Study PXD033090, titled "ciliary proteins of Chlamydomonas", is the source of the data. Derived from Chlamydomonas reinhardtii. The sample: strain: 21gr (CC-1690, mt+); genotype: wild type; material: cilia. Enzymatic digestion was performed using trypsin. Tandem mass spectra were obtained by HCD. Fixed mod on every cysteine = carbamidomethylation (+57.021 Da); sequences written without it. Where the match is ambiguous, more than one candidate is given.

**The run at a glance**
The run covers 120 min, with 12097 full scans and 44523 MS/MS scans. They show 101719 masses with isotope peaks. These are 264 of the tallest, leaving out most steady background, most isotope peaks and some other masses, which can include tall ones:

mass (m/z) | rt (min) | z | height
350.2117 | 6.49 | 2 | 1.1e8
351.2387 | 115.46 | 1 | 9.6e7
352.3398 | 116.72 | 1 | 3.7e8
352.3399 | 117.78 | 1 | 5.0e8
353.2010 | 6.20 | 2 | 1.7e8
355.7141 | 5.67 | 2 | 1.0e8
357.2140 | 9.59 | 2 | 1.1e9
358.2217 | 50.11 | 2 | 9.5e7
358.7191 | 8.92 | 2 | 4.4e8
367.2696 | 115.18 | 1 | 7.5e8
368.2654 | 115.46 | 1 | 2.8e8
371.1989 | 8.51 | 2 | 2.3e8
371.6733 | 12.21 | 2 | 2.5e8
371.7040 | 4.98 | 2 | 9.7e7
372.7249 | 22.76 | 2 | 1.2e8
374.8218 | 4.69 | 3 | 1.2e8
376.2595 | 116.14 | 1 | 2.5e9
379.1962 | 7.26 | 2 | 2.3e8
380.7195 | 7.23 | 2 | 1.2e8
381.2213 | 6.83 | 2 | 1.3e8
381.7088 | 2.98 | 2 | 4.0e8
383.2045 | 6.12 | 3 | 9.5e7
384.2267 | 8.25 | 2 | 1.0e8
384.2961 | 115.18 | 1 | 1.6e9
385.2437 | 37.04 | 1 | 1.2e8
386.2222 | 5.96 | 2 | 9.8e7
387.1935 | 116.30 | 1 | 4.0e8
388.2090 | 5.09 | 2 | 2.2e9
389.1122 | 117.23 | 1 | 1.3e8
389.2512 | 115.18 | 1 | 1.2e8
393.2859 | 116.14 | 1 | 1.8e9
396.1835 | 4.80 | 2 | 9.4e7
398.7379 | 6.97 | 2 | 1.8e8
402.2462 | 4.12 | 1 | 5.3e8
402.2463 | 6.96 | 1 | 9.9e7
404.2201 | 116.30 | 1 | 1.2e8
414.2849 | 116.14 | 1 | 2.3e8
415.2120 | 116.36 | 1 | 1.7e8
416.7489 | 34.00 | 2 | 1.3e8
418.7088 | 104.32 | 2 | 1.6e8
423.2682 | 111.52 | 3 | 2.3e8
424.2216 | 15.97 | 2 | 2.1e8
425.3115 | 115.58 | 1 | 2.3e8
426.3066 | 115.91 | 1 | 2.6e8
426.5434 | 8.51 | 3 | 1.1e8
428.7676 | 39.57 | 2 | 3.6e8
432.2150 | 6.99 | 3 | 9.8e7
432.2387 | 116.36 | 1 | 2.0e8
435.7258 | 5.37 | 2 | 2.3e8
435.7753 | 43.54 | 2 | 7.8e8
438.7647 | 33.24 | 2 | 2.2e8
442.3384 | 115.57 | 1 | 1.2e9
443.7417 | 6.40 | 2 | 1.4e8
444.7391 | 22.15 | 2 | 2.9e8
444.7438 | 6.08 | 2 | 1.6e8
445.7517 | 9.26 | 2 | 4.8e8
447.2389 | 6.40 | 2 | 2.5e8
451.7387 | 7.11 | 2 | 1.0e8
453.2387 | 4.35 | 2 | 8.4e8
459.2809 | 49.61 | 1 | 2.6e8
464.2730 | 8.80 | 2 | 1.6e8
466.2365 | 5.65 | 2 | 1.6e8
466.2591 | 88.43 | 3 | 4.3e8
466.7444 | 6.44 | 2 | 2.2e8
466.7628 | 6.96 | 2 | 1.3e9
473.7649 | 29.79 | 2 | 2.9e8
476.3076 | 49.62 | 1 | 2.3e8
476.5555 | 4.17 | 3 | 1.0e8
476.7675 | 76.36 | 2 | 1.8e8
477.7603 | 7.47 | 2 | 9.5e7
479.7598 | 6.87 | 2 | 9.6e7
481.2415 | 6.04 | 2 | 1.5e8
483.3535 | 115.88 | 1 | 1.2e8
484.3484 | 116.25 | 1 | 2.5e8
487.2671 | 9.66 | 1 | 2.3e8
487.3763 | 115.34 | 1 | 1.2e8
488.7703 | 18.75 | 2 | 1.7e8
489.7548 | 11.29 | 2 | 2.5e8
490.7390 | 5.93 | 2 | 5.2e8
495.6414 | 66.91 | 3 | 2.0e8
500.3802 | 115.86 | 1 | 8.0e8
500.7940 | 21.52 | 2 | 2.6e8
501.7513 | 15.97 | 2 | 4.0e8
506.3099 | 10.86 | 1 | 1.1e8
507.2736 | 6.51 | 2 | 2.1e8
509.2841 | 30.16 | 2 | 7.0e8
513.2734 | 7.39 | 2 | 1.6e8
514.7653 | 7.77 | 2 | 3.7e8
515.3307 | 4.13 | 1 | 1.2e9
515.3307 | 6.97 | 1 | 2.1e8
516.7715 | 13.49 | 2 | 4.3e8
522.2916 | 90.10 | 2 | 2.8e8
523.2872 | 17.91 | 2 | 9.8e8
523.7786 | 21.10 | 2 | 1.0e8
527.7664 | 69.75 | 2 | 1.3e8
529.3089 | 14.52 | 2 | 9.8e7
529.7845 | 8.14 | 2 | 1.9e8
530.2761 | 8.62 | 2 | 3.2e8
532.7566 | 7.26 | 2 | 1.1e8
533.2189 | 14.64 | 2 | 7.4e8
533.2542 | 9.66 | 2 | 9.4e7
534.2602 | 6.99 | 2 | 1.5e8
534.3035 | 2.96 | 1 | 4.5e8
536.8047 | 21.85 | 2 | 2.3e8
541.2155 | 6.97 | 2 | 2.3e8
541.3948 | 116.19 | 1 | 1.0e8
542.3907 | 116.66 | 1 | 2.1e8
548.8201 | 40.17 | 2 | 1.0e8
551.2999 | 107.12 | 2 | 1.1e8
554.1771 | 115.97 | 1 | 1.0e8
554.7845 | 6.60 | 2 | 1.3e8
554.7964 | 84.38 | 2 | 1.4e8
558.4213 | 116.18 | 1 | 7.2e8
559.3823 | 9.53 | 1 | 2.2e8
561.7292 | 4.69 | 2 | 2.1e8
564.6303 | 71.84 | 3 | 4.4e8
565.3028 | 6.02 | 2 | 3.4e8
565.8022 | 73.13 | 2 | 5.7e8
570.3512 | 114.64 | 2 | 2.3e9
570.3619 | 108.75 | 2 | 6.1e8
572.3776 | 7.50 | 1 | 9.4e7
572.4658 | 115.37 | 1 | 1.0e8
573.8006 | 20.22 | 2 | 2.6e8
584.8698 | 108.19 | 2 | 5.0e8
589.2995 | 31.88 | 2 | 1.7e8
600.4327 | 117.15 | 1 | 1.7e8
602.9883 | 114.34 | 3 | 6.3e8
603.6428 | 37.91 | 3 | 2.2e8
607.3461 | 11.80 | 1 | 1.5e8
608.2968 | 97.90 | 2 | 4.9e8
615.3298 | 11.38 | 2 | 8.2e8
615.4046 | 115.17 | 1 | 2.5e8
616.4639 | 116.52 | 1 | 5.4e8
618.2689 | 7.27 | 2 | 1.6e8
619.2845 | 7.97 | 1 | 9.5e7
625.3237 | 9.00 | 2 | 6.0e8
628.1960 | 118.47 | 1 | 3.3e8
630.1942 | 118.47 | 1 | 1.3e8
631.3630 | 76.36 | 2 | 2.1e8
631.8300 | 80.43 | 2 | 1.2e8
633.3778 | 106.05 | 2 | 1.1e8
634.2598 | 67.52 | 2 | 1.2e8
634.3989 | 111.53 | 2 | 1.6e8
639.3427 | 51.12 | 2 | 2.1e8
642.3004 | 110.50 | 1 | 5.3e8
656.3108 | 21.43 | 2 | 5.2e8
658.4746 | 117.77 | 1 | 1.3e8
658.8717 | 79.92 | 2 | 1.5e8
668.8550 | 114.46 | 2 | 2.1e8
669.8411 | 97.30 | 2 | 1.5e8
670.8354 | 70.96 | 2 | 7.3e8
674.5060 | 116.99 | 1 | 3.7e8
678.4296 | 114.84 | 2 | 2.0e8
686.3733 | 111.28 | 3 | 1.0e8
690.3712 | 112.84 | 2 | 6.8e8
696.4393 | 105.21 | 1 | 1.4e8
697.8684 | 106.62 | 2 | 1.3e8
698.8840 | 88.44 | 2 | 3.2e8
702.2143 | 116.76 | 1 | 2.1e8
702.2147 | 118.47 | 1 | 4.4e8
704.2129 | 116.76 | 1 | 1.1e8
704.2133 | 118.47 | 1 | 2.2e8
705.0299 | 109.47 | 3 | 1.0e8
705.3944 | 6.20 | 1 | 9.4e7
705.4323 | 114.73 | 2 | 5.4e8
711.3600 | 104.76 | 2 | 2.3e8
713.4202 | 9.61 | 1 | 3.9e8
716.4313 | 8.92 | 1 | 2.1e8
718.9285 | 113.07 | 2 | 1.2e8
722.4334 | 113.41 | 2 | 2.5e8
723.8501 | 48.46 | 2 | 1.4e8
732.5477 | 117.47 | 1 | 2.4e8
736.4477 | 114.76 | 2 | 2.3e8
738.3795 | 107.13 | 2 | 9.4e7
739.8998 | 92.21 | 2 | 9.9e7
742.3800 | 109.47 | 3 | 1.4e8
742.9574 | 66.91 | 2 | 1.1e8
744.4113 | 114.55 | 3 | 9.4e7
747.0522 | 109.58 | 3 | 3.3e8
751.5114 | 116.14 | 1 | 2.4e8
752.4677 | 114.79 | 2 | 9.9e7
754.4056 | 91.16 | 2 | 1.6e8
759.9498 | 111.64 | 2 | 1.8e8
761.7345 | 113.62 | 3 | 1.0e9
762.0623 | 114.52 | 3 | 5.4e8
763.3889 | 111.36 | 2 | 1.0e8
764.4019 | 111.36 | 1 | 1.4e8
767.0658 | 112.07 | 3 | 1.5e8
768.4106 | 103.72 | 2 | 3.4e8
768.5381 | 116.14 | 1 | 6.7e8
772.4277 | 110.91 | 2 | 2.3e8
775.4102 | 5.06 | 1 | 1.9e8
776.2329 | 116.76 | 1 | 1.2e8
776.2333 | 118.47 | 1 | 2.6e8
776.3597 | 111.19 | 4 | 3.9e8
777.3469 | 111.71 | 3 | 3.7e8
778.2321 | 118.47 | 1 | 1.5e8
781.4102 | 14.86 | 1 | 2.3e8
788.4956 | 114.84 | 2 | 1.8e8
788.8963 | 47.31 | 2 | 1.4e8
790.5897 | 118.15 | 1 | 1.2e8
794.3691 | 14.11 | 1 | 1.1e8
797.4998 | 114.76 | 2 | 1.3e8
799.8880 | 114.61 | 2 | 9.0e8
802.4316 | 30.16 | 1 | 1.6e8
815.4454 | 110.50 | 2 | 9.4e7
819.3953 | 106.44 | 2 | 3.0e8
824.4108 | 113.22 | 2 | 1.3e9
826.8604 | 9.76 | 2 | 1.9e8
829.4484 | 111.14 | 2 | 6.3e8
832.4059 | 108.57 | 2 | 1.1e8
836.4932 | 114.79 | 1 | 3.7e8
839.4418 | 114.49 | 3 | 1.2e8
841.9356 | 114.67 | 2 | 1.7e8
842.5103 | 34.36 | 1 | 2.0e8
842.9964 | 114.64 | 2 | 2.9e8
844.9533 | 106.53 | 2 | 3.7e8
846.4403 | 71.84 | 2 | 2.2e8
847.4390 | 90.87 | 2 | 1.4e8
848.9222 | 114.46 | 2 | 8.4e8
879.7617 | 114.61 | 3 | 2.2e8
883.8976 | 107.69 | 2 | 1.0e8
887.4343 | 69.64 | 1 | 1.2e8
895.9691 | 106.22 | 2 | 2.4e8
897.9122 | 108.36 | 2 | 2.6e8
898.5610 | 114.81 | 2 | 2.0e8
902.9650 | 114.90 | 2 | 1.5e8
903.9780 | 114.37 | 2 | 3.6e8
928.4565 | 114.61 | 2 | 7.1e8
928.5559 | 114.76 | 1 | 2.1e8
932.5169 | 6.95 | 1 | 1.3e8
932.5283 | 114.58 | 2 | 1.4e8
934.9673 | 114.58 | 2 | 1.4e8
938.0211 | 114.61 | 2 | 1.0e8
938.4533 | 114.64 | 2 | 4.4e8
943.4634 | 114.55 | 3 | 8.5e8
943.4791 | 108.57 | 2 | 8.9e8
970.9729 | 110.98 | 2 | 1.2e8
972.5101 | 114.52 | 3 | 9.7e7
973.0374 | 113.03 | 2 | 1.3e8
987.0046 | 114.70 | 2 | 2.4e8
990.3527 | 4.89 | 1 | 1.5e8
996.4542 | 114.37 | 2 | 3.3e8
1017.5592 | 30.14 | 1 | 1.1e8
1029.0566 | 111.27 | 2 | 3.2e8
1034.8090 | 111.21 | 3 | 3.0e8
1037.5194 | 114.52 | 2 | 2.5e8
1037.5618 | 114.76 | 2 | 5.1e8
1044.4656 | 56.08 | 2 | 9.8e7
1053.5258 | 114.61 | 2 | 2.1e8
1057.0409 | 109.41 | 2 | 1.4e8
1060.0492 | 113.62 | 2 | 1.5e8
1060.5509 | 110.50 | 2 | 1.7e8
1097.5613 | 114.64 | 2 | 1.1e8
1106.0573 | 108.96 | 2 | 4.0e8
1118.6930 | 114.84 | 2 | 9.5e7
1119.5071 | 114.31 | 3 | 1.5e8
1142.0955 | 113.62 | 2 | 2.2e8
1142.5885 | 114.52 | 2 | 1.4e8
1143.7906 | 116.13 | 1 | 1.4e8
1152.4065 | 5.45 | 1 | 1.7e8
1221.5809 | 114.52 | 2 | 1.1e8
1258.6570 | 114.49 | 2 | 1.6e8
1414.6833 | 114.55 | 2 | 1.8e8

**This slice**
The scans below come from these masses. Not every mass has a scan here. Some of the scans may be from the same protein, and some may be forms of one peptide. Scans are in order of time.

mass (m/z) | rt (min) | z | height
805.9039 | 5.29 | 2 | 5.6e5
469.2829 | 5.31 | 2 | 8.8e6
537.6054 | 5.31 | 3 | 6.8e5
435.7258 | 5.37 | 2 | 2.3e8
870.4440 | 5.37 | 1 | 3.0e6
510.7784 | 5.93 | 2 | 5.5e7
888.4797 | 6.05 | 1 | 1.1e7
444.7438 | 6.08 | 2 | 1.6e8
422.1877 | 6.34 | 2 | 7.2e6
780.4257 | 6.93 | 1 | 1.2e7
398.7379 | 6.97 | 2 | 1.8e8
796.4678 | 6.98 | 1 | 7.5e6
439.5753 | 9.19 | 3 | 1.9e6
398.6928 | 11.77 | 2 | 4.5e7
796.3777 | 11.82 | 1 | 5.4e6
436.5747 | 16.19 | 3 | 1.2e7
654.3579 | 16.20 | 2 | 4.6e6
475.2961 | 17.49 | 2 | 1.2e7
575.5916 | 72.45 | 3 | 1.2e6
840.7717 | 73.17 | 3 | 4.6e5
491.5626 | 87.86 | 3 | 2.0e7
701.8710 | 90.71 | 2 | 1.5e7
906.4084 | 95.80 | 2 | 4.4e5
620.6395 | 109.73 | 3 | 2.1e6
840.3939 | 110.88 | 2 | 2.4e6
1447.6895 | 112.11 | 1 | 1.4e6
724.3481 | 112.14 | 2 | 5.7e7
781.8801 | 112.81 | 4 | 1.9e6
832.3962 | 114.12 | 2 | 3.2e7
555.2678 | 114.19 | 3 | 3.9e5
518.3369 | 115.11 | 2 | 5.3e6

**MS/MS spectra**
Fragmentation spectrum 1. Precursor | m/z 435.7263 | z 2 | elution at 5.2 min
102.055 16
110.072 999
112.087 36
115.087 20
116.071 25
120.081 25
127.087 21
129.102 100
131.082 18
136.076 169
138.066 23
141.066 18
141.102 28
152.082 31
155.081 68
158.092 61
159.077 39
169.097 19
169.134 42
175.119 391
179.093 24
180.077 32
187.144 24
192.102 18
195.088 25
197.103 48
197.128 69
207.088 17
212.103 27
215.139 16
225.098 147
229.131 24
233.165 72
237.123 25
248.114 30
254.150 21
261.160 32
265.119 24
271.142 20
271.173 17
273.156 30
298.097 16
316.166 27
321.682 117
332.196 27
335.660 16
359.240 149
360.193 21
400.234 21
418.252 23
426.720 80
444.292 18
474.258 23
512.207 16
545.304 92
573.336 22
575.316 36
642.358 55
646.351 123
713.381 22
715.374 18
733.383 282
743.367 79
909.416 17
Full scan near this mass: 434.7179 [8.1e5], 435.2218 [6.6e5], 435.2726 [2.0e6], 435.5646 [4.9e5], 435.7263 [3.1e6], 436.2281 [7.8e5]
Interpreted peaks: y1 at 175.12; y3 at 359.24; y5 at 575.32; y6 at 646.35; y7 at 733.38; b2 at 225.10; b5 at 512.21; y1-NH3 at 158.09; y2-NH3 at 229.13; y7-H2O at 715.37; b2-H2O at 207.09; a2 at 197.10; precursor-H2O(2+) at 426.72; internal-SA-CO at 131.08; internal-SA-H2O at 141.07; internal-SA at 159.08; immonium H at 110.07; immonium R-NH3 at 112.09
First choice: HSATDLAR
Match confidence: confident, 99%
Protein: RIB72 protein (CHLRE_02g091700v5, Q8LKK4)

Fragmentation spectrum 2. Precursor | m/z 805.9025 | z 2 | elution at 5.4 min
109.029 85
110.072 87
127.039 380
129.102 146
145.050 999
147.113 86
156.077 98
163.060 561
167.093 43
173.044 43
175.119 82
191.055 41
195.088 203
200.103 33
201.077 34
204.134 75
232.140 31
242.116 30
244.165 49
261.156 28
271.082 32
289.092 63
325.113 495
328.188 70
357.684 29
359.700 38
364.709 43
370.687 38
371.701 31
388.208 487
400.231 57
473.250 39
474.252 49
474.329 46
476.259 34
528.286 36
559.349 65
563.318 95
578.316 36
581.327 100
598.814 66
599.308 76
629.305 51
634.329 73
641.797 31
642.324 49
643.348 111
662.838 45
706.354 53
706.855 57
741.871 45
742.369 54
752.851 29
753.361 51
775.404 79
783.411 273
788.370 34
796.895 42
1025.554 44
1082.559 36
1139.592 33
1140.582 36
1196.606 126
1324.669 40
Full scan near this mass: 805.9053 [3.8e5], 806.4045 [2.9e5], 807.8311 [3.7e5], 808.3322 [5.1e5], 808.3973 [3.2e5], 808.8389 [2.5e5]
Interpreted peaks: y1 at 175.12; y2 at 232.14; y4 at 400.23; y6 at 528.29; y9 at 783.41; y12 at 1025.55; y13 at 1082.56; y14 at 1139.59; y15 at 1196.61; y15(2+) at 598.81; y16(2+) at 634.33; y17 at 1324.67; y17(2+) at 662.84; y18(2+) at 706.35; y19(2+) at 741.87; b3 at 200.10; y11-NH3(2+) at 476.26; precursor-H2O(2+) at 796.90; y18(2+) 13C at 706.86; y19(2+) 13C at 742.37
First choice: GAASGAGGGGGKPASAGPAGR
Match confidence: confident, 99%
Protein: Uncharacterized protein (CHLRE_12g486650v5, A0A2K3D2F4)

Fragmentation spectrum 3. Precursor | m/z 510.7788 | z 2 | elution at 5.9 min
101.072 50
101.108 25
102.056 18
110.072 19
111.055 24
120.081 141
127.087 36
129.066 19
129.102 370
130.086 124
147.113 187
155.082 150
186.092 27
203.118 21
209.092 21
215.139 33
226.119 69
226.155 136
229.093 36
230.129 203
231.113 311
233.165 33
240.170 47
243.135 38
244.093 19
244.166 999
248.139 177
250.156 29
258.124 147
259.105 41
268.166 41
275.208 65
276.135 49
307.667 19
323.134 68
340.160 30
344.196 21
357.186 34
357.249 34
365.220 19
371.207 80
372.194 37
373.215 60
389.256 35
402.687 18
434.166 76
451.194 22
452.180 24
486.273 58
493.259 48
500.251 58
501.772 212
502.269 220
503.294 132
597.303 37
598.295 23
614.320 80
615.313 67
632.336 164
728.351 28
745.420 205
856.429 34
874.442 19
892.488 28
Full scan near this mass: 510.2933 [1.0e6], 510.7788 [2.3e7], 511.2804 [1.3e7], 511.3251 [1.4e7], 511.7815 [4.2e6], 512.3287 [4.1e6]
Interpreted peaks: y1 at 147.11; y2 at 275.21; y4 at 503.29; y5 at 632.34; y6 at 745.42; y6(2+) at 373.22; y7 at 892.49; b2 at 276.14; b7 at 874.44; y1-H2O at 129.10; y1-NH3 at 130.09; y5-H2O at 614.32; y5-NH3 at 615.31; y5-H2O(2+) at 307.67; b2-H2O at 258.12; b2-NH3 at 259.11; b3-H2O at 371.21; b3-NH3 at 372.19; b4-H2O at 500.25; b7-H2O at 856.43; a1 at 101.07; a2 at 248.14; precursor-H2O(2+) at 501.77; precursor-NH3(2+) at 502.27; internal-LE-CO at 215.14; internal-NN at 229.09; internal-LE at 243.14; internal-EN at 244.09; internal-NNK at 357.19; immonium K at 101.11; immonium E at 102.06; immonium F at 120.08
First choice: QFLENNKK
Match confidence: confident, 99%
Protein: RIB72 protein (CHLRE_02g091700v5, Q8LKK4)

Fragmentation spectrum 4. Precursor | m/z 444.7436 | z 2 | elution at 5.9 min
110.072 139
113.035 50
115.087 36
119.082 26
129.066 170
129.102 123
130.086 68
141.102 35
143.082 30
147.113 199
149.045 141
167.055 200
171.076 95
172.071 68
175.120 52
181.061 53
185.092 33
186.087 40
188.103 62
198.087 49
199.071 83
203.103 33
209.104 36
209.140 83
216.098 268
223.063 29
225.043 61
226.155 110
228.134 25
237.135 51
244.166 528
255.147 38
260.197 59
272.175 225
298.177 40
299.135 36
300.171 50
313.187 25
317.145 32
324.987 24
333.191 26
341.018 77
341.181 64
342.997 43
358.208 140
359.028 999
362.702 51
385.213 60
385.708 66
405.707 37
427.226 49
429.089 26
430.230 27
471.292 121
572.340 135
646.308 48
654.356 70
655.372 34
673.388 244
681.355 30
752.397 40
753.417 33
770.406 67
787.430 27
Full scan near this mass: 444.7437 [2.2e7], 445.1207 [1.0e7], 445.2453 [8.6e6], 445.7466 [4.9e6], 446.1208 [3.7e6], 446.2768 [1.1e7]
Interpreted peaks: y1 at 147.11; y2 at 244.17; y3 at 358.21; y4 at 471.29; y5 at 572.34; y6 at 673.39; y7 at 787.43; b2 at 216.10; b3 at 317.15; y1-H2O at 129.10; y1-NH3 at 130.09; y2-H2O at 226.16; y3-NH3 at 341.18; y6-H2O at 655.37; y7-NH3 at 770.41; y7-H2O(2+) at 385.21; y7-NH3(2+) at 385.71; b2-H2O at 198.09; b2-NH3 at 199.07; b3-H2O at 299.14; a2 at 188.10; internal-NTTL at 430.23
First choice: TNTTLNPK
Match confidence: confident, 99%
Protein: RIB72 protein (CHLRE_02g091700v5, Q8LKK4)

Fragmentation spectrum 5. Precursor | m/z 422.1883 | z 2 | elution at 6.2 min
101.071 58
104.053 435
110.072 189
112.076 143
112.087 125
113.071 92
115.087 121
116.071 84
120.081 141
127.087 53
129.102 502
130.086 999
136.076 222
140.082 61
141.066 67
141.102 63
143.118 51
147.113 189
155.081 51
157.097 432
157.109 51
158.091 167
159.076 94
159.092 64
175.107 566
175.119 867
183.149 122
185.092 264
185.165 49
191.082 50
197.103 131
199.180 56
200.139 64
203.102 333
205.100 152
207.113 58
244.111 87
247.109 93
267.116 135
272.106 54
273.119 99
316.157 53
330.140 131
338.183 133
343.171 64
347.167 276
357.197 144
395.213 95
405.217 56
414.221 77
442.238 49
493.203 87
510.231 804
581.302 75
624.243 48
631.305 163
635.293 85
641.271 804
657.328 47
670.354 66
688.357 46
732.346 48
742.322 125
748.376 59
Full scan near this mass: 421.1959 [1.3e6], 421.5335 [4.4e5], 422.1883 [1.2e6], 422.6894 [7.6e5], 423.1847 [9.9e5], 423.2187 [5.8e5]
Interpreted peaks: y1 at 175.12; y3 at 347.17; y4 at 510.23; y5 at 641.27; y6 at 742.32; b2 at 203.10; y1-H2O at 157.11; y1-NH3 at 158.09; y2-NH3 at 273.12; y3-NH3 at 330.14; y4-NH3 at 493.20; y4-NH3(2+) at 247.11; y5-NH3 at 624.24; b2-H2O at 185.09; a2 at 175.11; immonium M at 104.05; immonium R-NH3 at 112.09; immonium Y at 136.08
First choice: TTMYGDR
Match confidence: confident, 99%
Protein: RIB72 protein (CHLRE_02g091700v5, Q8LKK4)

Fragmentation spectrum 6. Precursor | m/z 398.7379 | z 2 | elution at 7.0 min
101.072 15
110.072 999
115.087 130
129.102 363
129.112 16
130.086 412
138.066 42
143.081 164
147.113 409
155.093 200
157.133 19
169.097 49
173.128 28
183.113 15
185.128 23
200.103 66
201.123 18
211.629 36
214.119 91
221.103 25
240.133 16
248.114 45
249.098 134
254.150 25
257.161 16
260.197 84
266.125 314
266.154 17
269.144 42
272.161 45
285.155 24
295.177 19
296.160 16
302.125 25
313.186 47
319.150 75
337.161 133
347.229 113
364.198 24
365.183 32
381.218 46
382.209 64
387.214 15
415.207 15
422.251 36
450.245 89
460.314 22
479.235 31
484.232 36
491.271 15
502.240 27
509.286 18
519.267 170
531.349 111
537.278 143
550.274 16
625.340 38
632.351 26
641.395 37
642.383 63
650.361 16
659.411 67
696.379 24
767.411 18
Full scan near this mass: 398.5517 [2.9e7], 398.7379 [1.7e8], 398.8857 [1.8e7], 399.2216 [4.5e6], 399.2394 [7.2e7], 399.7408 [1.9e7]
Interpreted peaks: y1 at 147.11; y2 at 260.20; y3 at 347.23; y4 at 460.31; y5 at 531.35; y6 at 659.41; b2 at 266.13; b3 at 337.16; b4 at 450.25; b5 at 537.28; b5(2+) at 269.14; b6 at 650.36; y1-H2O at 129.10; y1-NH3 at 130.09; y6-H2O at 641.40; y6-NH3 at 642.38; b2-H2O at 248.11; b2-NH3 at 249.10; b3-H2O at 319.15; b5-H2O at 519.27; b6-H2O at 632.35; a4 at 422.25; a5 at 509.29; internal-AI-CO at 157.13; internal-IS-CO at 173.13; internal-IS-H2O at 183.11; internal-AI at 185.13; internal-QA at 200.10; internal-IS at 201.12; internal-AIS-H2O at 254.15; internal-AIS at 272.16; internal-QAI at 313.19; immonium Q at 101.07; immonium H at 110.07
First choice: HQAISLK
Match confidence: confident, 99%
Protein: RIB72 protein (CHLRE_02g091700v5, Q8LKK4)

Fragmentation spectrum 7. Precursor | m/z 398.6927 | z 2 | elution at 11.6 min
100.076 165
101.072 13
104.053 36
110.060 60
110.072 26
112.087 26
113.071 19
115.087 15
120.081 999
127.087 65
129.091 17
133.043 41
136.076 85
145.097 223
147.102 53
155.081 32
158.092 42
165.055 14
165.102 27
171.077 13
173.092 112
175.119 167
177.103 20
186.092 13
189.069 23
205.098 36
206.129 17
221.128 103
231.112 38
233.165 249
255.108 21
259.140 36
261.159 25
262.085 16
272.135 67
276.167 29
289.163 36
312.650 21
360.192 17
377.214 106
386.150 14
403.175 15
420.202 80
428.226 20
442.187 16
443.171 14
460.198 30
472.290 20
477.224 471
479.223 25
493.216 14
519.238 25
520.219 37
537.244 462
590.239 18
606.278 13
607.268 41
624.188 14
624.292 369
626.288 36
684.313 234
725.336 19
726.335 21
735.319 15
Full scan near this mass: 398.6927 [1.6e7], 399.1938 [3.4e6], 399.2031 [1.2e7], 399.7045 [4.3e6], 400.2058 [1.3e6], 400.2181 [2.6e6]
Interpreted peaks: y1 at 175.12; y2 at 289.16; y3 at 420.20; y4 at 477.22; y5 at 624.29; y5(2+) at 312.65; y6 at 725.34; b2 at 173.09; y1-NH3 at 158.09; y2-NH3 at 272.14; y3-NH3 at 403.18; y4-NH3 at 460.20; y5-NH3 at 607.27; b2-H2O at 155.08; a2 at 145.10; internal-FG-CO at 177.10; internal-GM at 189.07; internal-FG at 205.10; immonium M at 104.05; immonium R-NH3 at 112.09; immonium F at 120.08
First choice: ATFGMNR
Match confidence: confident, 99%
Protein: RIB72 protein (CHLRE_02g091700v5, Q8LKK4)

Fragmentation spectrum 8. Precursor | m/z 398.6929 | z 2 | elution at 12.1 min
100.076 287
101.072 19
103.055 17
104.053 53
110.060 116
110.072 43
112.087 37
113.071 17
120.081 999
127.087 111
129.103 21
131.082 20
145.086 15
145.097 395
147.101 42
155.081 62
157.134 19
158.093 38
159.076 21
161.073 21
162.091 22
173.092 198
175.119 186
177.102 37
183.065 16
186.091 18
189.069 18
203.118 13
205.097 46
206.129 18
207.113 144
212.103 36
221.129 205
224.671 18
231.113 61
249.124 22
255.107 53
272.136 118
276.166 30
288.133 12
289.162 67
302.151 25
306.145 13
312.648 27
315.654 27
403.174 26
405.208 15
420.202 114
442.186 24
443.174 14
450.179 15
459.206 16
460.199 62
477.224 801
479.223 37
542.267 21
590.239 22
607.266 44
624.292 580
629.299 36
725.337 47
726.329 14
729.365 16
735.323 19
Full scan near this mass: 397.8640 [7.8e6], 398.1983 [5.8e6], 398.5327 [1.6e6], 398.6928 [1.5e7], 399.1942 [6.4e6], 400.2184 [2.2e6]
The same precursor as scan 7. Shared peaks include scan 7's b2, y1, y2, y3, y4, y5, y5(2+) and y6.
Interpreted peaks: y1 at 175.12; y2 at 289.16; y3 at 420.20; y4 at 477.22; y5 at 624.29; y5(2+) at 312.65; y6 at 725.34; b2 at 173.09; y1-NH3 at 158.09; y2-NH3 at 272.14; y3-NH3 at 403.17; y4-NH3 at 460.20; y5-NH3 at 607.27; b2-H2O at 155.08; b3-H2O at 302.15; a2 at 145.10; internal-GM-CO at 161.07; internal-FG-CO at 177.10; internal-GM at 189.07; internal-FG at 205.10; internal-TF-CO at 221.13; internal-TF-H2O at 231.11; internal-TF at 249.12; internal-TFG-H2O at 288.13; internal-TFG at 306.15; internal-FGMN at 450.18; immonium M at 104.05; immonium R-NH3 at 112.09; immonium F at 120.08
First choice: ATFGMNR
Match confidence: confident, 99%
Protein: RIB72 protein (CHLRE_02g091700v5, Q8LKK4)

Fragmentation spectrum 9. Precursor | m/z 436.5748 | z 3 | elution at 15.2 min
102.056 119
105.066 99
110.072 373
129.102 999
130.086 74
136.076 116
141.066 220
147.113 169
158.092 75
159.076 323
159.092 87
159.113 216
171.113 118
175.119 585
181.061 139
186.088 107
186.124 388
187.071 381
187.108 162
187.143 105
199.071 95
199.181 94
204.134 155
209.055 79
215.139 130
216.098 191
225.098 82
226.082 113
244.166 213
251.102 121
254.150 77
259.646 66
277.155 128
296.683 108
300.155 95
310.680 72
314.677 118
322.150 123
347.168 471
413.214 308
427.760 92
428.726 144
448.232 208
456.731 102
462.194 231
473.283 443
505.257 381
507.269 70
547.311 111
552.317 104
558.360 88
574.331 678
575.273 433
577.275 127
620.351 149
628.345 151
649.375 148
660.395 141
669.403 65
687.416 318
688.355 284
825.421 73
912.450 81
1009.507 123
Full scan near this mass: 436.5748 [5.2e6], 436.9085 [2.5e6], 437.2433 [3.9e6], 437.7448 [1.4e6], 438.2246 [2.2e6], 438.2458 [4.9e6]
Interpreted peaks: y1 at 175.12; y3 at 347.17; y4 at 462.19; y5 at 575.27; y6 at 688.36; y7 at 825.42; y7(2+) at 413.21; y8 at 912.45; y8(2+) at 456.73; y9 at 1009.51; y9(2+) at 505.26; b2 at 171.11; b6 at 620.35; b6(2+) at 310.68; y1-NH3 at 158.09; internal-PSH at 322.15; immonium H at 110.07
First choice: LGKPSHLLDGDR
Match confidence: confident, 99%
Protein: RIB72 protein (CHLRE_02g091700v5, Q8LKK4)

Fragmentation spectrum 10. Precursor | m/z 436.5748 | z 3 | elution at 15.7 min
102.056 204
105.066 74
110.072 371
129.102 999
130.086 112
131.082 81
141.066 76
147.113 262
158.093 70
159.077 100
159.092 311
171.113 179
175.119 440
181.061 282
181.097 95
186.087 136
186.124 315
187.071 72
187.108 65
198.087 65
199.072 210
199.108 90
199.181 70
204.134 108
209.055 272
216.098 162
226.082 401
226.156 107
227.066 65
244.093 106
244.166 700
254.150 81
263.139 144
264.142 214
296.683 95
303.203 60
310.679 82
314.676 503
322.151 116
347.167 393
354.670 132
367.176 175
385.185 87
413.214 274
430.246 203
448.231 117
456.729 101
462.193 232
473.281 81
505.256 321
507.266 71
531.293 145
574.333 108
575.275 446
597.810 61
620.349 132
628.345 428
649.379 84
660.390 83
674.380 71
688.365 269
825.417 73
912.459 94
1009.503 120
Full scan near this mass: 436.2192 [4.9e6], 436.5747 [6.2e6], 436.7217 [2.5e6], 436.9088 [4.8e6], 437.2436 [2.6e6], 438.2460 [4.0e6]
The same precursor as scan 9. Shared peaks include scan 9's y5, y6, y7, y7(2+), y8, y8(2+), y9 and y9(2+).
Interpreted peaks: y1 at 175.12; y3 at 347.17; y4 at 462.19; y5 at 575.28; y6 at 688.37; y7 at 825.42; y7(2+) at 413.21; y8 at 912.46; y8(2+) at 456.73; y9 at 1009.50; y9(2+) at 505.26; y11(2+) at 597.81; b2 at 171.11; b6 at 620.35; b6(2+) at 310.68; y1-NH3 at 158.09; internal-PSH at 322.15; immonium H at 110.07
First choice: LGKPSHLLDGDR
Match confidence: confident, 99%
Protein: RIB72 protein (CHLRE_02g091700v5, Q8LKK4)

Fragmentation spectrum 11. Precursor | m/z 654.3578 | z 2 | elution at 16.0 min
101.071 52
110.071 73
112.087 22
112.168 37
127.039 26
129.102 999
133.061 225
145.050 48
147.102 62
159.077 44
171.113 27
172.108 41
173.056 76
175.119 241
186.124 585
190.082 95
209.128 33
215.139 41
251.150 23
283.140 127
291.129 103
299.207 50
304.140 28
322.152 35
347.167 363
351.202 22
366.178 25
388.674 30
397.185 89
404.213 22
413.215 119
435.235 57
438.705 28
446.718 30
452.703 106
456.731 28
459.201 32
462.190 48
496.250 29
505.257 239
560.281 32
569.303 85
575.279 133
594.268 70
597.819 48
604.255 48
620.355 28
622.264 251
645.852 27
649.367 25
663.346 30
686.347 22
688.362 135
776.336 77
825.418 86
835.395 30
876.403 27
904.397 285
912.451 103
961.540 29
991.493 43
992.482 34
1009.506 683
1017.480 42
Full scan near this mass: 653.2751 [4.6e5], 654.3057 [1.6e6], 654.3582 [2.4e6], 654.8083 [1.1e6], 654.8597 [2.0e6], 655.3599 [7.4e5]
The same neutral mass as scan 9, at another charge. Shared peaks include scan 9's y5, y6, y7, y7(2+), y8, y8(2+), y9 and y9(2+).
Interpreted peaks: y1 at 175.12; y3 at 347.17; y4 at 462.19; y5 at 575.28; y6 at 688.36; y7 at 825.42; y7(2+) at 413.22; y8 at 912.45; y8(2+) at 456.73; y9 at 1009.51; y9(2+) at 505.26; y10(2+) at 569.30; y11(2+) at 597.82; b2 at 171.11; b3 at 299.21; b6 at 620.36; b9 at 961.54; y7-H2O(2+) at 404.21; y9-H2O at 991.49; y9-NH3 at 992.48; y9-H2O(2+) at 496.25; precursor-NH3(2+) at 645.85; internal-PSH-H2O at 304.14; internal-PSH at 322.15; internal-PSHL at 435.24; internal-PSHLLD at 663.35; immonium H at 110.07; immonium R-NH3 at 112.09
First choice: LGKPSHLLDGDR
Match confidence: confident, 99%
Protein: RIB72 protein (CHLRE_02g091700v5, Q8LKK4)

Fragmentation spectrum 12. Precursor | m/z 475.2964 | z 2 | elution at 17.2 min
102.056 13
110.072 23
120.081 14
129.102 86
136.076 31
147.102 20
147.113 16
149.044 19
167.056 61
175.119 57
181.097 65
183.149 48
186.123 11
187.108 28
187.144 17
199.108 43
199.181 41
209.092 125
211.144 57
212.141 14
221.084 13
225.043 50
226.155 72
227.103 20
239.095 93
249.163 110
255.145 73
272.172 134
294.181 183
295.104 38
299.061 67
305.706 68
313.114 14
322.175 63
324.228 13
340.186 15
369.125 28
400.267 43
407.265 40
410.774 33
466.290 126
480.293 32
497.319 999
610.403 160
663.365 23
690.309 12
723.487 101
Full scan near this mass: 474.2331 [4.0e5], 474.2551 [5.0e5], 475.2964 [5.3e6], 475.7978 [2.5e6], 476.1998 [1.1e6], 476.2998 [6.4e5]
Interpreted peaks: y1 at 175.12; y2 at 272.17; y3 at 400.27; y4 at 497.32; y4(2+) at 249.16; y5 at 610.40; y5(2+) at 305.71; y6 at 723.49; y7(2+) at 410.77; b2 at 227.10; b3 at 340.19; y2-NH3 at 255.15; y4-NH3 at 480.29; b2-H2O at 209.09; b3-H2O at 322.18; a1 at 102.06; a2 at 199.11; precursor-H2O(2+) at 466.29; internal-PI-CO at 183.15; internal-PI at 211.14; internal-PK at 226.16; internal-PIL at 324.23
First choice: EPILPKPR
Match confidence: confident, 99%
Protein: RIB72 protein (CHLRE_02g091700v5, Q8LKK4)

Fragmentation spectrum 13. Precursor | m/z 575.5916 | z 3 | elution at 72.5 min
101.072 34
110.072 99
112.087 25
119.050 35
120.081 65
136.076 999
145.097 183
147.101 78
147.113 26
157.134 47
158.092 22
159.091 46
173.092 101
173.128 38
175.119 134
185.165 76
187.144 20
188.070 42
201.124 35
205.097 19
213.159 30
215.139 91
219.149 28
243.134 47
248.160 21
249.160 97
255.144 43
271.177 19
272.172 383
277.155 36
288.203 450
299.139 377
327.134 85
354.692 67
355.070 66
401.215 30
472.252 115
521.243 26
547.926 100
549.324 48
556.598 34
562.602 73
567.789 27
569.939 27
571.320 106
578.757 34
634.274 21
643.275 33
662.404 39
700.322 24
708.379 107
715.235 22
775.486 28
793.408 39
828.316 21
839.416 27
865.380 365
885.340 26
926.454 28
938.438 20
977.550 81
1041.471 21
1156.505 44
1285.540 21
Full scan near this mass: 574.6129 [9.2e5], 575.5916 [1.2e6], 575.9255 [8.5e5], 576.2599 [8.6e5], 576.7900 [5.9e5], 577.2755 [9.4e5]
Interpreted peaks: y1 at 175.12; y2 at 272.17; y3 at 401.22; y4 at 472.25; y5 at 571.32; y6 at 708.38; y6(2+) at 354.69; y7 at 839.42; y8 at 926.45; y9 at 1041.47; y9(2+) at 521.24; y10 at 1156.51; y10(2+) at 578.76; y11 at 1285.54; y11(2+) at 643.28; b2 at 327.13; y1-NH3 at 158.09; y2-NH3 at 255.14; y5-H2O(2+) at 277.16; y11-H2O(2+) at 634.27; a2 at 299.14; internal-LE-CO at 215.14; internal-LE at 243.13; immonium H at 110.07; immonium R-NH3 at 112.09; immonium Y at 136.08
First choice: YYLEDDSMHVAEPR
Match confidence: confident, 99%
Protein: RIB72 protein (CHLRE_02g091700v5, Q8LKK4)

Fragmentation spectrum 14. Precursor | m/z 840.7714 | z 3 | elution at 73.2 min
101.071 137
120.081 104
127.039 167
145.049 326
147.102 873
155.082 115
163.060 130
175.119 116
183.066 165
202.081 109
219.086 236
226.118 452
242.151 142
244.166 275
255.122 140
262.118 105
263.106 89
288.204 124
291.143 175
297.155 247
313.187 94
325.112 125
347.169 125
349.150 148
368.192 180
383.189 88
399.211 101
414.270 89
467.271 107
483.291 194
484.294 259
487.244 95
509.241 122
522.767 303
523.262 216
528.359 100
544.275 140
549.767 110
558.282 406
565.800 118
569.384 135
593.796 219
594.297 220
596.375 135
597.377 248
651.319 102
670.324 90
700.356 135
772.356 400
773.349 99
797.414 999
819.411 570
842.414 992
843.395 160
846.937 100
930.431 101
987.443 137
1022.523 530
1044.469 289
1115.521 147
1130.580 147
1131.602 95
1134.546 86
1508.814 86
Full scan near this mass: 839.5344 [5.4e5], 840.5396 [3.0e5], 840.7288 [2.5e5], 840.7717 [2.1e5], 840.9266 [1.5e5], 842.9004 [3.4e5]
Interpreted peaks: y7 at 700.36; y8 at 797.41; y8(2+) at 399.21; y10 at 1022.52; b6 at 523.26; b7 at 594.30; b8 at 651.32; b10 at 819.41; b12(2+) at 487.24; b13(2+) at 522.77; b14(2+) at 558.28; b15(2+) at 593.80; internal-AGP at 226.12; internal-AVA at 242.15; internal-AGPA at 297.16; internal-ALQ at 313.19; internal-PGAAA at 368.19; immonium Q at 101.07
First choice: HTGGAVAGPAPGAAAALQPQPPAAEQGK
Match confidence: fairly confident, 90%
Protein: Uncharacterized protein (CHLRE_12g486650v5, A0A2K3D2F4)

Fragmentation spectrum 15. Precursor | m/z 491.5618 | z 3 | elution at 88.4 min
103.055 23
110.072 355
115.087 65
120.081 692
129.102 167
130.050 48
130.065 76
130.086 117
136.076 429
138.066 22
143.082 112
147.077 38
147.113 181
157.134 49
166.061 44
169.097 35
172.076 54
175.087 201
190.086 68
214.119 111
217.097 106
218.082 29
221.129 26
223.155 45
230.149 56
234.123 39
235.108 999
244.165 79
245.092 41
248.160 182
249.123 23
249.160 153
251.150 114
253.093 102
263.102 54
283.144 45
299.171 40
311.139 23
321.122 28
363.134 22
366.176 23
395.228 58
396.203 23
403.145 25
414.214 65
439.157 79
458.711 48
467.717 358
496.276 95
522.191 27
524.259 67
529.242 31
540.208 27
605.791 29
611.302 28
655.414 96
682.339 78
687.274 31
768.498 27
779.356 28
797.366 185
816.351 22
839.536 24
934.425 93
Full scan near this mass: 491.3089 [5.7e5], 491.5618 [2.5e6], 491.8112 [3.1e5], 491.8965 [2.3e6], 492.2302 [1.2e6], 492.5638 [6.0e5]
Interpreted peaks: y1 at 147.11; y2 at 248.16; y3 at 395.23; y4 at 496.28; y5 at 611.30; y6 at 682.34; y7 at 797.37; y8 at 934.43; y8(2+) at 467.72; y9(2+) at 524.26; y10(2+) at 605.79; b2 at 263.10; y1-H2O at 129.10; y1-NH3 at 130.09; y2-H2O at 230.15; y7-H2O at 779.36; y8-H2O(2+) at 458.71; b2-H2O at 245.09; a2 at 235.11; internal-TF-CO at 221.13; internal-LH-CO at 223.16; internal-TF at 249.12; internal-LH at 251.15; internal-HD at 253.09; internal-FY-CO at 283.14; internal-FY at 311.14; internal-LHD at 366.18; internal-DADT at 403.15; internal-YLH at 414.21; internal-HDAD at 439.16; internal-YLHD at 529.24; immonium H at 110.07; immonium F at 120.08; immonium Y at 136.08
First choice: DFYLHDADTFTK
Match confidence: confident, 99%
Protein: RIB72 protein (CHLRE_02g091700v5, Q8LKK4)
Probable second peptide in the scan: AAALGLQLPK/2 at m/z 491.31, with b2 at 143.08; b3 at 214.12; y2 at 244.17; y6 at 655.41; y7 at 768.50; y8 at 839.54

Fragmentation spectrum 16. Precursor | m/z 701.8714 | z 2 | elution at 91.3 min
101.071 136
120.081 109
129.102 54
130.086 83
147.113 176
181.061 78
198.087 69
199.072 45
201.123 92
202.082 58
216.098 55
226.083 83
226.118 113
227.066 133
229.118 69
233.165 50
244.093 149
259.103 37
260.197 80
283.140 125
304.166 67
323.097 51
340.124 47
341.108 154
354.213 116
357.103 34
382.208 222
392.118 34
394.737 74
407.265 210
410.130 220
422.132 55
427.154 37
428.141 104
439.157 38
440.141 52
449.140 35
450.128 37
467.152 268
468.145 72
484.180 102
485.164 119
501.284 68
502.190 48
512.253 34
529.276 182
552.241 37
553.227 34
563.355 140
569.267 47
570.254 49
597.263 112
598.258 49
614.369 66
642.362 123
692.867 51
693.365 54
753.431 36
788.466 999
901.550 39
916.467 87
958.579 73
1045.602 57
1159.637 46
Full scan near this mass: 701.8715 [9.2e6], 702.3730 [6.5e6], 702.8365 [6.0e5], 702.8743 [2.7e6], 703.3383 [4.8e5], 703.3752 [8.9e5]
Interpreted peaks: y1 at 147.11; y2 at 260.20; y3 at 407.27; y5 at 563.36; y7 at 788.47; y7(2+) at 394.74; y8 at 901.55; y9 at 958.58; y10 at 1045.60; y11 at 1159.64; b2 at 244.09; b5 at 502.19; y1-H2O at 129.10; y1-NH3 at 130.09; b2-H2O at 226.08; b2-NH3 at 227.07; b3-H2O at 340.12; b3-NH3 at 341.11; b4-H2O at 427.15; b4-NH3 at 428.14; b5-H2O at 484.18; b5-NH3 at 485.16; b6-H2O at 597.26; a1 at 101.07; a2 at 216.10; precursor-H2O(2+) at 692.87; internal-NS at 202.08; internal-PQ at 226.12; internal-NSG at 259.10; internal-PQG at 283.14; internal-GVF at 304.17; internal-PQGV at 382.21; internal-PQGVF at 529.28; internal-PQGVFI at 642.36; immonium F at 120.08; precursor-H2O(2+) 13C at 693.37
First choice: QDNSGIPQGVFIK
Match confidence: confident, 99%
Protein: RIB72 protein (CHLRE_02g091700v5, Q8LKK4)

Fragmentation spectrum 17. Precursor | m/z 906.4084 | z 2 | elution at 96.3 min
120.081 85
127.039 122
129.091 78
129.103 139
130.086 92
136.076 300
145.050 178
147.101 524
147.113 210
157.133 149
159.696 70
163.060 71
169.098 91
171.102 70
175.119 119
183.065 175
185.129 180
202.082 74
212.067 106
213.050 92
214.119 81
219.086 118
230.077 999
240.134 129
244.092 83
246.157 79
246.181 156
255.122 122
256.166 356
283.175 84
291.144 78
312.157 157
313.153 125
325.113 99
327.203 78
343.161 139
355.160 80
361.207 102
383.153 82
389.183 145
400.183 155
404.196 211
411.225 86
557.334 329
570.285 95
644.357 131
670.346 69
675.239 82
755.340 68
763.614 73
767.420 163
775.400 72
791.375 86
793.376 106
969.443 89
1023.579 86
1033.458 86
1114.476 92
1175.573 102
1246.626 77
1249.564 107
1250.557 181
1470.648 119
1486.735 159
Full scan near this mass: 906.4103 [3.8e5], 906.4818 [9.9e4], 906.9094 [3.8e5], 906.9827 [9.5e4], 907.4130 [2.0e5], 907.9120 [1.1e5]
Interpreted peaks: y1 at 147.11; y2 at 246.18; y3 at 361.21; y5 at 557.33; y6 at 644.36; y7 at 775.40; y11 at 1249.56; b2 at 230.08; b3 at 343.16; b4 at 400.18; y1-H2O at 129.10; y1-NH3 at 130.09; b2-H2O at 212.07; b2-NH3 at 213.05; b4-NH3 at 383.15; a2 at 202.08; internal-PVD at 312.16; internal-PVDV at 411.23; immonium Y at 136.08
First choice: DNLGYTDEEMSPVDVK
Match confidence: confident, 99%
Protein: RIB72 protein (CHLRE_02g091700v5, Q8LKK4)

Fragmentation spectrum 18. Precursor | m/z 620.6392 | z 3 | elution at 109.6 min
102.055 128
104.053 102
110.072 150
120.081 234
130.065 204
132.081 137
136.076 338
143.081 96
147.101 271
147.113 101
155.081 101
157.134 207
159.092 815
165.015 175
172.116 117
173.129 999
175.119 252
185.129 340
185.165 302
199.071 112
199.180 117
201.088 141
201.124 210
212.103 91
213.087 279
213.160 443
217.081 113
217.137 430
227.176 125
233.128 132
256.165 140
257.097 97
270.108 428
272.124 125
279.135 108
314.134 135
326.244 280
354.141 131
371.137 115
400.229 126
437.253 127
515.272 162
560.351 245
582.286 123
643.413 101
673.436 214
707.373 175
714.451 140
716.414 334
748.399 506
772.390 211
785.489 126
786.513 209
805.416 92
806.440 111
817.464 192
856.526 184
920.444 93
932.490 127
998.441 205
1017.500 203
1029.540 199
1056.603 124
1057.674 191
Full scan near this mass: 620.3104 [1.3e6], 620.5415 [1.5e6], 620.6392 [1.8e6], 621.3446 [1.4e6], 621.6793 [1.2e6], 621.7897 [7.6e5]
Interpreted peaks: y1 at 175.12; y3 at 437.25; y6 at 748.40; y8 at 920.44; y9 at 1017.50; b6 at 582.29; b4-H2O at 354.14; a1 at 102.06; immonium Y at 136.08
First choice: EQGGPLPYPGDPVDVYR via the M+1 peak
Match confidence: fairly confident, 90%
Protein: RIB72 protein (CHLRE_02g091700v5, Q8LKK4)

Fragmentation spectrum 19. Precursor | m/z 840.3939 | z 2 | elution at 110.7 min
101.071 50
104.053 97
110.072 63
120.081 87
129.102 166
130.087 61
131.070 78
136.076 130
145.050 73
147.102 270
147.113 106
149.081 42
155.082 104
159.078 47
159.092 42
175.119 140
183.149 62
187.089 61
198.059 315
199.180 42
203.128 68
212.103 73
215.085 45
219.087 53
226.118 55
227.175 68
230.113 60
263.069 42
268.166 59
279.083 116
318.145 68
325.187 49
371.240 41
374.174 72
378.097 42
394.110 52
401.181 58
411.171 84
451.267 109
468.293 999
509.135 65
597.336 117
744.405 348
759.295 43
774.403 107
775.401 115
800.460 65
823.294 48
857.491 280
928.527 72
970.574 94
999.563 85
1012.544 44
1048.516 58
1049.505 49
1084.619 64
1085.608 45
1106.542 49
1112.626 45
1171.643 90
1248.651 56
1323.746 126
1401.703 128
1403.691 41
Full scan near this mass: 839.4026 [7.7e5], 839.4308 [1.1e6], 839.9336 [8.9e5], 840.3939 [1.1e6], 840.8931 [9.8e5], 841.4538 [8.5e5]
Interpreted peaks: y1 at 175.12; y3 at 371.24; y4 at 468.29; y5 at 597.34; y6 at 744.41; y7 at 857.49; y8 at 970.57; y9 at 1084.62; y10 at 1171.64; y12 at 1401.70; b2 at 279.08; b3 at 394.11; b4 at 509.14; b7 at 823.29; y4-NH3 at 451.27; b2-CH4SO at 215.09; b7-CH4SO at 759.30; internal-LI-CO at 199.18; internal-LI at 227.18; internal-M[Oxidation]D at 263.07; internal-FEP at 374.17; internal-M[Oxidation]DD at 378.10; immonium M at 104.05; immonium F at 120.08
First choice: MM[Oxidation]DDSNLIFEPPVR
Match confidence: tentative, 55%
Alternative assignments: M[Oxidation]MDDSNLIFEPPVR - tentative, 40%
Protein: RIB72 protein (CHLRE_02g091700v5, Q8LKK4)

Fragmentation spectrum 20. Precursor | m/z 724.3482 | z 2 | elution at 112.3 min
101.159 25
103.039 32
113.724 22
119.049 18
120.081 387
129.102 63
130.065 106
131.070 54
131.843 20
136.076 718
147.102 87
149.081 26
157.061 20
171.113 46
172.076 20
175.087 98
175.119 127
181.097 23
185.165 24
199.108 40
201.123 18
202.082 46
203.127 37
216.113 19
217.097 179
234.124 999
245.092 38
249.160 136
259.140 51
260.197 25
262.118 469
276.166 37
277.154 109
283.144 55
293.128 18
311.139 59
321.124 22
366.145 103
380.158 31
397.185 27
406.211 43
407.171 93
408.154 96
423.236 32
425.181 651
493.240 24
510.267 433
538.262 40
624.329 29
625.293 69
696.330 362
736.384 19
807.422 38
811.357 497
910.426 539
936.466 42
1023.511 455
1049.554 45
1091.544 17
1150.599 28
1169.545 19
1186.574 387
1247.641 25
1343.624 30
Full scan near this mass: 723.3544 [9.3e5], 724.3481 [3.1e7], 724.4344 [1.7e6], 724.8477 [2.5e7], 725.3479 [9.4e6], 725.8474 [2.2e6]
Interpreted peaks: y1 at 175.12; y2 at 276.17; y3 at 423.24; y4 at 510.27; y5 at 625.29; y6 at 696.33; y7 at 811.36; y8 at 910.43; y9 at 1023.51; y10 at 1186.57; b2 at 262.12; b3 at 425.18; b4 at 538.26; y2-NH3 at 259.14; y3-NH3 at 406.21; y4-NH3 at 493.24; y10-NH3 at 1169.55; b2-NH3 at 245.09; b3-H2O at 407.17; b3-NH3 at 408.15; a2 at 234.12; a3 at 397.19; internal-YL-CO at 249.16; internal-YL at 277.15; internal-FY-CO at 283.14; internal-FY at 311.14; immonium F at 120.08; immonium Y at 136.08
First choice: NFYLVDADSFTR
Match confidence: confident, 99%
Protein: RIB72 protein (CHLRE_02g091700v5, Q8LKK4)
Probable second peptide in the scan: SNPTLEAFEAELK/2 at m/z 724.87, with b2 at 202.08; y2 at 260.20; y6 at 736.38; y7 at 807.42; y8 at 936.47; y9 at 1049.55; y10 at 1150.60

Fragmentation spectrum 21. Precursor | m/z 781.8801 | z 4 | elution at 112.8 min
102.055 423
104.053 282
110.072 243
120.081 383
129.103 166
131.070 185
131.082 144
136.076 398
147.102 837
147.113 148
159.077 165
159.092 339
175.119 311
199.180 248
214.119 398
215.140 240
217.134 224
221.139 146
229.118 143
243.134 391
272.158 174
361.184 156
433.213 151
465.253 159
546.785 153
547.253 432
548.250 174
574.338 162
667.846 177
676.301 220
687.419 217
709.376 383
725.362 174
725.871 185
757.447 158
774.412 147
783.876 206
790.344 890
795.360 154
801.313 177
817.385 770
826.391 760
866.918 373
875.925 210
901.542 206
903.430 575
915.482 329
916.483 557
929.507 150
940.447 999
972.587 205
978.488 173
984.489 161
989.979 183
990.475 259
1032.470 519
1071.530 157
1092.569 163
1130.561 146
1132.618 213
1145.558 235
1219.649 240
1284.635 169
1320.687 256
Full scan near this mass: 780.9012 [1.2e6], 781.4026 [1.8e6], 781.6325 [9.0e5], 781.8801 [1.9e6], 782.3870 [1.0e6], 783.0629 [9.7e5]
Interpreted peaks: y1 at 175.12; y4 at 433.21; y5 at 547.25; y6 at 676.30; y7 at 790.34; y8 at 903.43; y9 at 1032.47; y10 at 1145.56; b7 at 929.51; b7(2+) at 465.25; b8 at 1092.57; b8(2+) at 546.79; b10(2+) at 667.85; b11(2+) at 725.36; b13(2+) at 826.39; b14(2+) at 875.93; b15(2+) at 940.45; b16(2+) at 989.98; b13-H2O(2+) at 817.39; b14-H2O(2+) at 866.92; internal-LE-CO at 215.14; internal-VE at 229.12; internal-LE at 243.13; immonium E at 102.06; immonium H at 110.07; immonium Y at 136.08; b16(2+) 13C at 990.48
First choice: RPYVLHYYLEDDSVEVLEINENNSGR via the M+1 peak
Match confidence: confident, 99%
Protein: RIB72 protein (CHLRE_02g091700v5, Q8LKK4)

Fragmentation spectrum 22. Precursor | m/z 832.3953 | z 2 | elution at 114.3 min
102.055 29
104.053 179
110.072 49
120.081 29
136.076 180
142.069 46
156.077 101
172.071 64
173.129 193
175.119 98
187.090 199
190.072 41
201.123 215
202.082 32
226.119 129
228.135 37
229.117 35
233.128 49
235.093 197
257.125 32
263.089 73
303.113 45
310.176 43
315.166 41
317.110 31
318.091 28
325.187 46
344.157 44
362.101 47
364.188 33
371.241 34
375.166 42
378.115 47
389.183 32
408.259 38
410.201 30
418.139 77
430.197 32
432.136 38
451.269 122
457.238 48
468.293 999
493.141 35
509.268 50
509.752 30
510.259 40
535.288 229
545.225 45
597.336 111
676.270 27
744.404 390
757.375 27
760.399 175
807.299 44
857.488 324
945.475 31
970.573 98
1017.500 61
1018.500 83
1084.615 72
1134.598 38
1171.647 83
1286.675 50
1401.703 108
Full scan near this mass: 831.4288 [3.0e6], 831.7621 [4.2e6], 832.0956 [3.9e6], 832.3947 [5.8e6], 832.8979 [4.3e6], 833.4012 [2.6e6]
Interpreted peaks: y1 at 175.12; y3 at 371.24; y4 at 468.29; y5 at 597.34; y6 at 744.40; y7 at 857.49; y8 at 970.57; y9 at 1084.62; y10 at 1171.65; y11 at 1286.68; y12 at 1401.70; b2 at 263.09; b3 at 378.12; b4 at 493.14; b7 at 807.30; y4-NH3 at 451.27; a2 at 235.09; internal-SN at 202.08; internal-NL at 228.14; internal-SNL at 315.17; internal-DSN at 317.11; internal-DDS at 318.09; internal-MDD at 362.10; internal-DDSN at 432.14; immonium E at 102.06; immonium M at 104.05; immonium F at 120.08
First choice: MMDDSNLIFEPPVR
Match confidence: confident, 99%
Protein: RIB72 protein (CHLRE_02g091700v5, Q8LKK4)

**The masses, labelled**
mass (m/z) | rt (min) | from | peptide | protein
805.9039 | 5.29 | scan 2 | GAASGAGGGGGKPASAGPAGR | Uncharacterized protein (A0A2K3D2F4)
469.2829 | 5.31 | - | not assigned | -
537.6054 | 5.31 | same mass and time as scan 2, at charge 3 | GAASGAGGGGGKPASAGPAGR | Uncharacterized protein (A0A2K3D2F4)
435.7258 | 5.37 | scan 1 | HSATDLAR | RIB72 protein (Q8LKK4)
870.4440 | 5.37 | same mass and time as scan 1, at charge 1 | HSATDLAR | RIB72 protein (Q8LKK4)
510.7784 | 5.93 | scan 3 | QFLENNKK | RIB72 protein (Q8LKK4)
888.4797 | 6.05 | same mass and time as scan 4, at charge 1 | TNTTLNPK | RIB72 protein (Q8LKK4)
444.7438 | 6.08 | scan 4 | TNTTLNPK | RIB72 protein (Q8LKK4)
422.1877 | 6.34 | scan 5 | TTMYGDR | RIB72 protein (Q8LKK4)
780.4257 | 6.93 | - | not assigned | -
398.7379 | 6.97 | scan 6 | HQAISLK | RIB72 protein (Q8LKK4)
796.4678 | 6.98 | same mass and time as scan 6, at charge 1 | HQAISLK | RIB72 protein (Q8LKK4)
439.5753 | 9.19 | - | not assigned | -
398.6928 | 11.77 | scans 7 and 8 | ATFGMNR | RIB72 protein (Q8LKK4)
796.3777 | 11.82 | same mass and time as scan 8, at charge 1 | ATFGMNR | RIB72 protein (Q8LKK4)
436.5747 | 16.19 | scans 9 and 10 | LGKPSHLLDGDR | RIB72 protein (Q8LKK4)
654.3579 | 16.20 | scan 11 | LGKPSHLLDGDR | RIB72 protein (Q8LKK4)
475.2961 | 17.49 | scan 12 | EPILPKPR | RIB72 protein (Q8LKK4)
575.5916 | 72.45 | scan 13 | YYLEDDSMHVAEPR | RIB72 protein (Q8LKK4)
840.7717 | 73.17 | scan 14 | HTGGAVAGPAPGAAAALQPQPPAAEQGK | Uncharacterized protein (A0A2K3D2F4)
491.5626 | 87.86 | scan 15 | DFYLHDADTFTK | RIB72 protein (Q8LKK4)
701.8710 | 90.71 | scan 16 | QDNSGIPQGVFIK | RIB72 protein (Q8LKK4)
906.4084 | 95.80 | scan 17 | DNLGYTDEEMSPVDVK | RIB72 protein (Q8LKK4)
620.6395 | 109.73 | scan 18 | EQGGPLPYPGDPVDVYR via the M+1 peak | RIB72 protein (Q8LKK4)
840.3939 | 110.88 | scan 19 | MM[Oxidation]DDSNLIFEPPVR (site uncertain) | RIB72 protein (Q8LKK4)
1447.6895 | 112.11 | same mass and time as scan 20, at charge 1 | NFYLVDADSFTR | RIB72 protein (Q8LKK4)
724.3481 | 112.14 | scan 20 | NFYLVDADSFTR | RIB72 protein (Q8LKK4)
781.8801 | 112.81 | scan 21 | RPYVLHYYLEDDSVEVLEINENNSGR via the M+1 peak | RIB72 protein (Q8LKK4)
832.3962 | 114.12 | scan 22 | MMDDSNLIFEPPVR | RIB72 protein (Q8LKK4)
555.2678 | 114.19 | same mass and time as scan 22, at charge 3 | MMDDSNLIFEPPVR | RIB72 protein (Q8LKK4)
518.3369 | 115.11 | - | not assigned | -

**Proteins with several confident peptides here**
- Scans 1, 3, 4, 5, 6, 7, 8, 9, 10, 11, 12, 13, 15, 16, 17, 18, 19, 20, 21 and 22: 16 peptides of RIB72 protein (CHLRE_02g091700v5, Q8LKK4). These scans cover residues 123-149, 178-189, 198-221, 250-261, 264-271, 283-315, 334-341, 365-376, 381-404, 460-467, 475-488 and 607-613 of its 635 residues.
- Scans 2 and 14: 2 peptides of Uncharacterized protein (CHLRE_12g486650v5, A0A2K3D2F4). These scans cover residues 659-707 of its 1565 residues.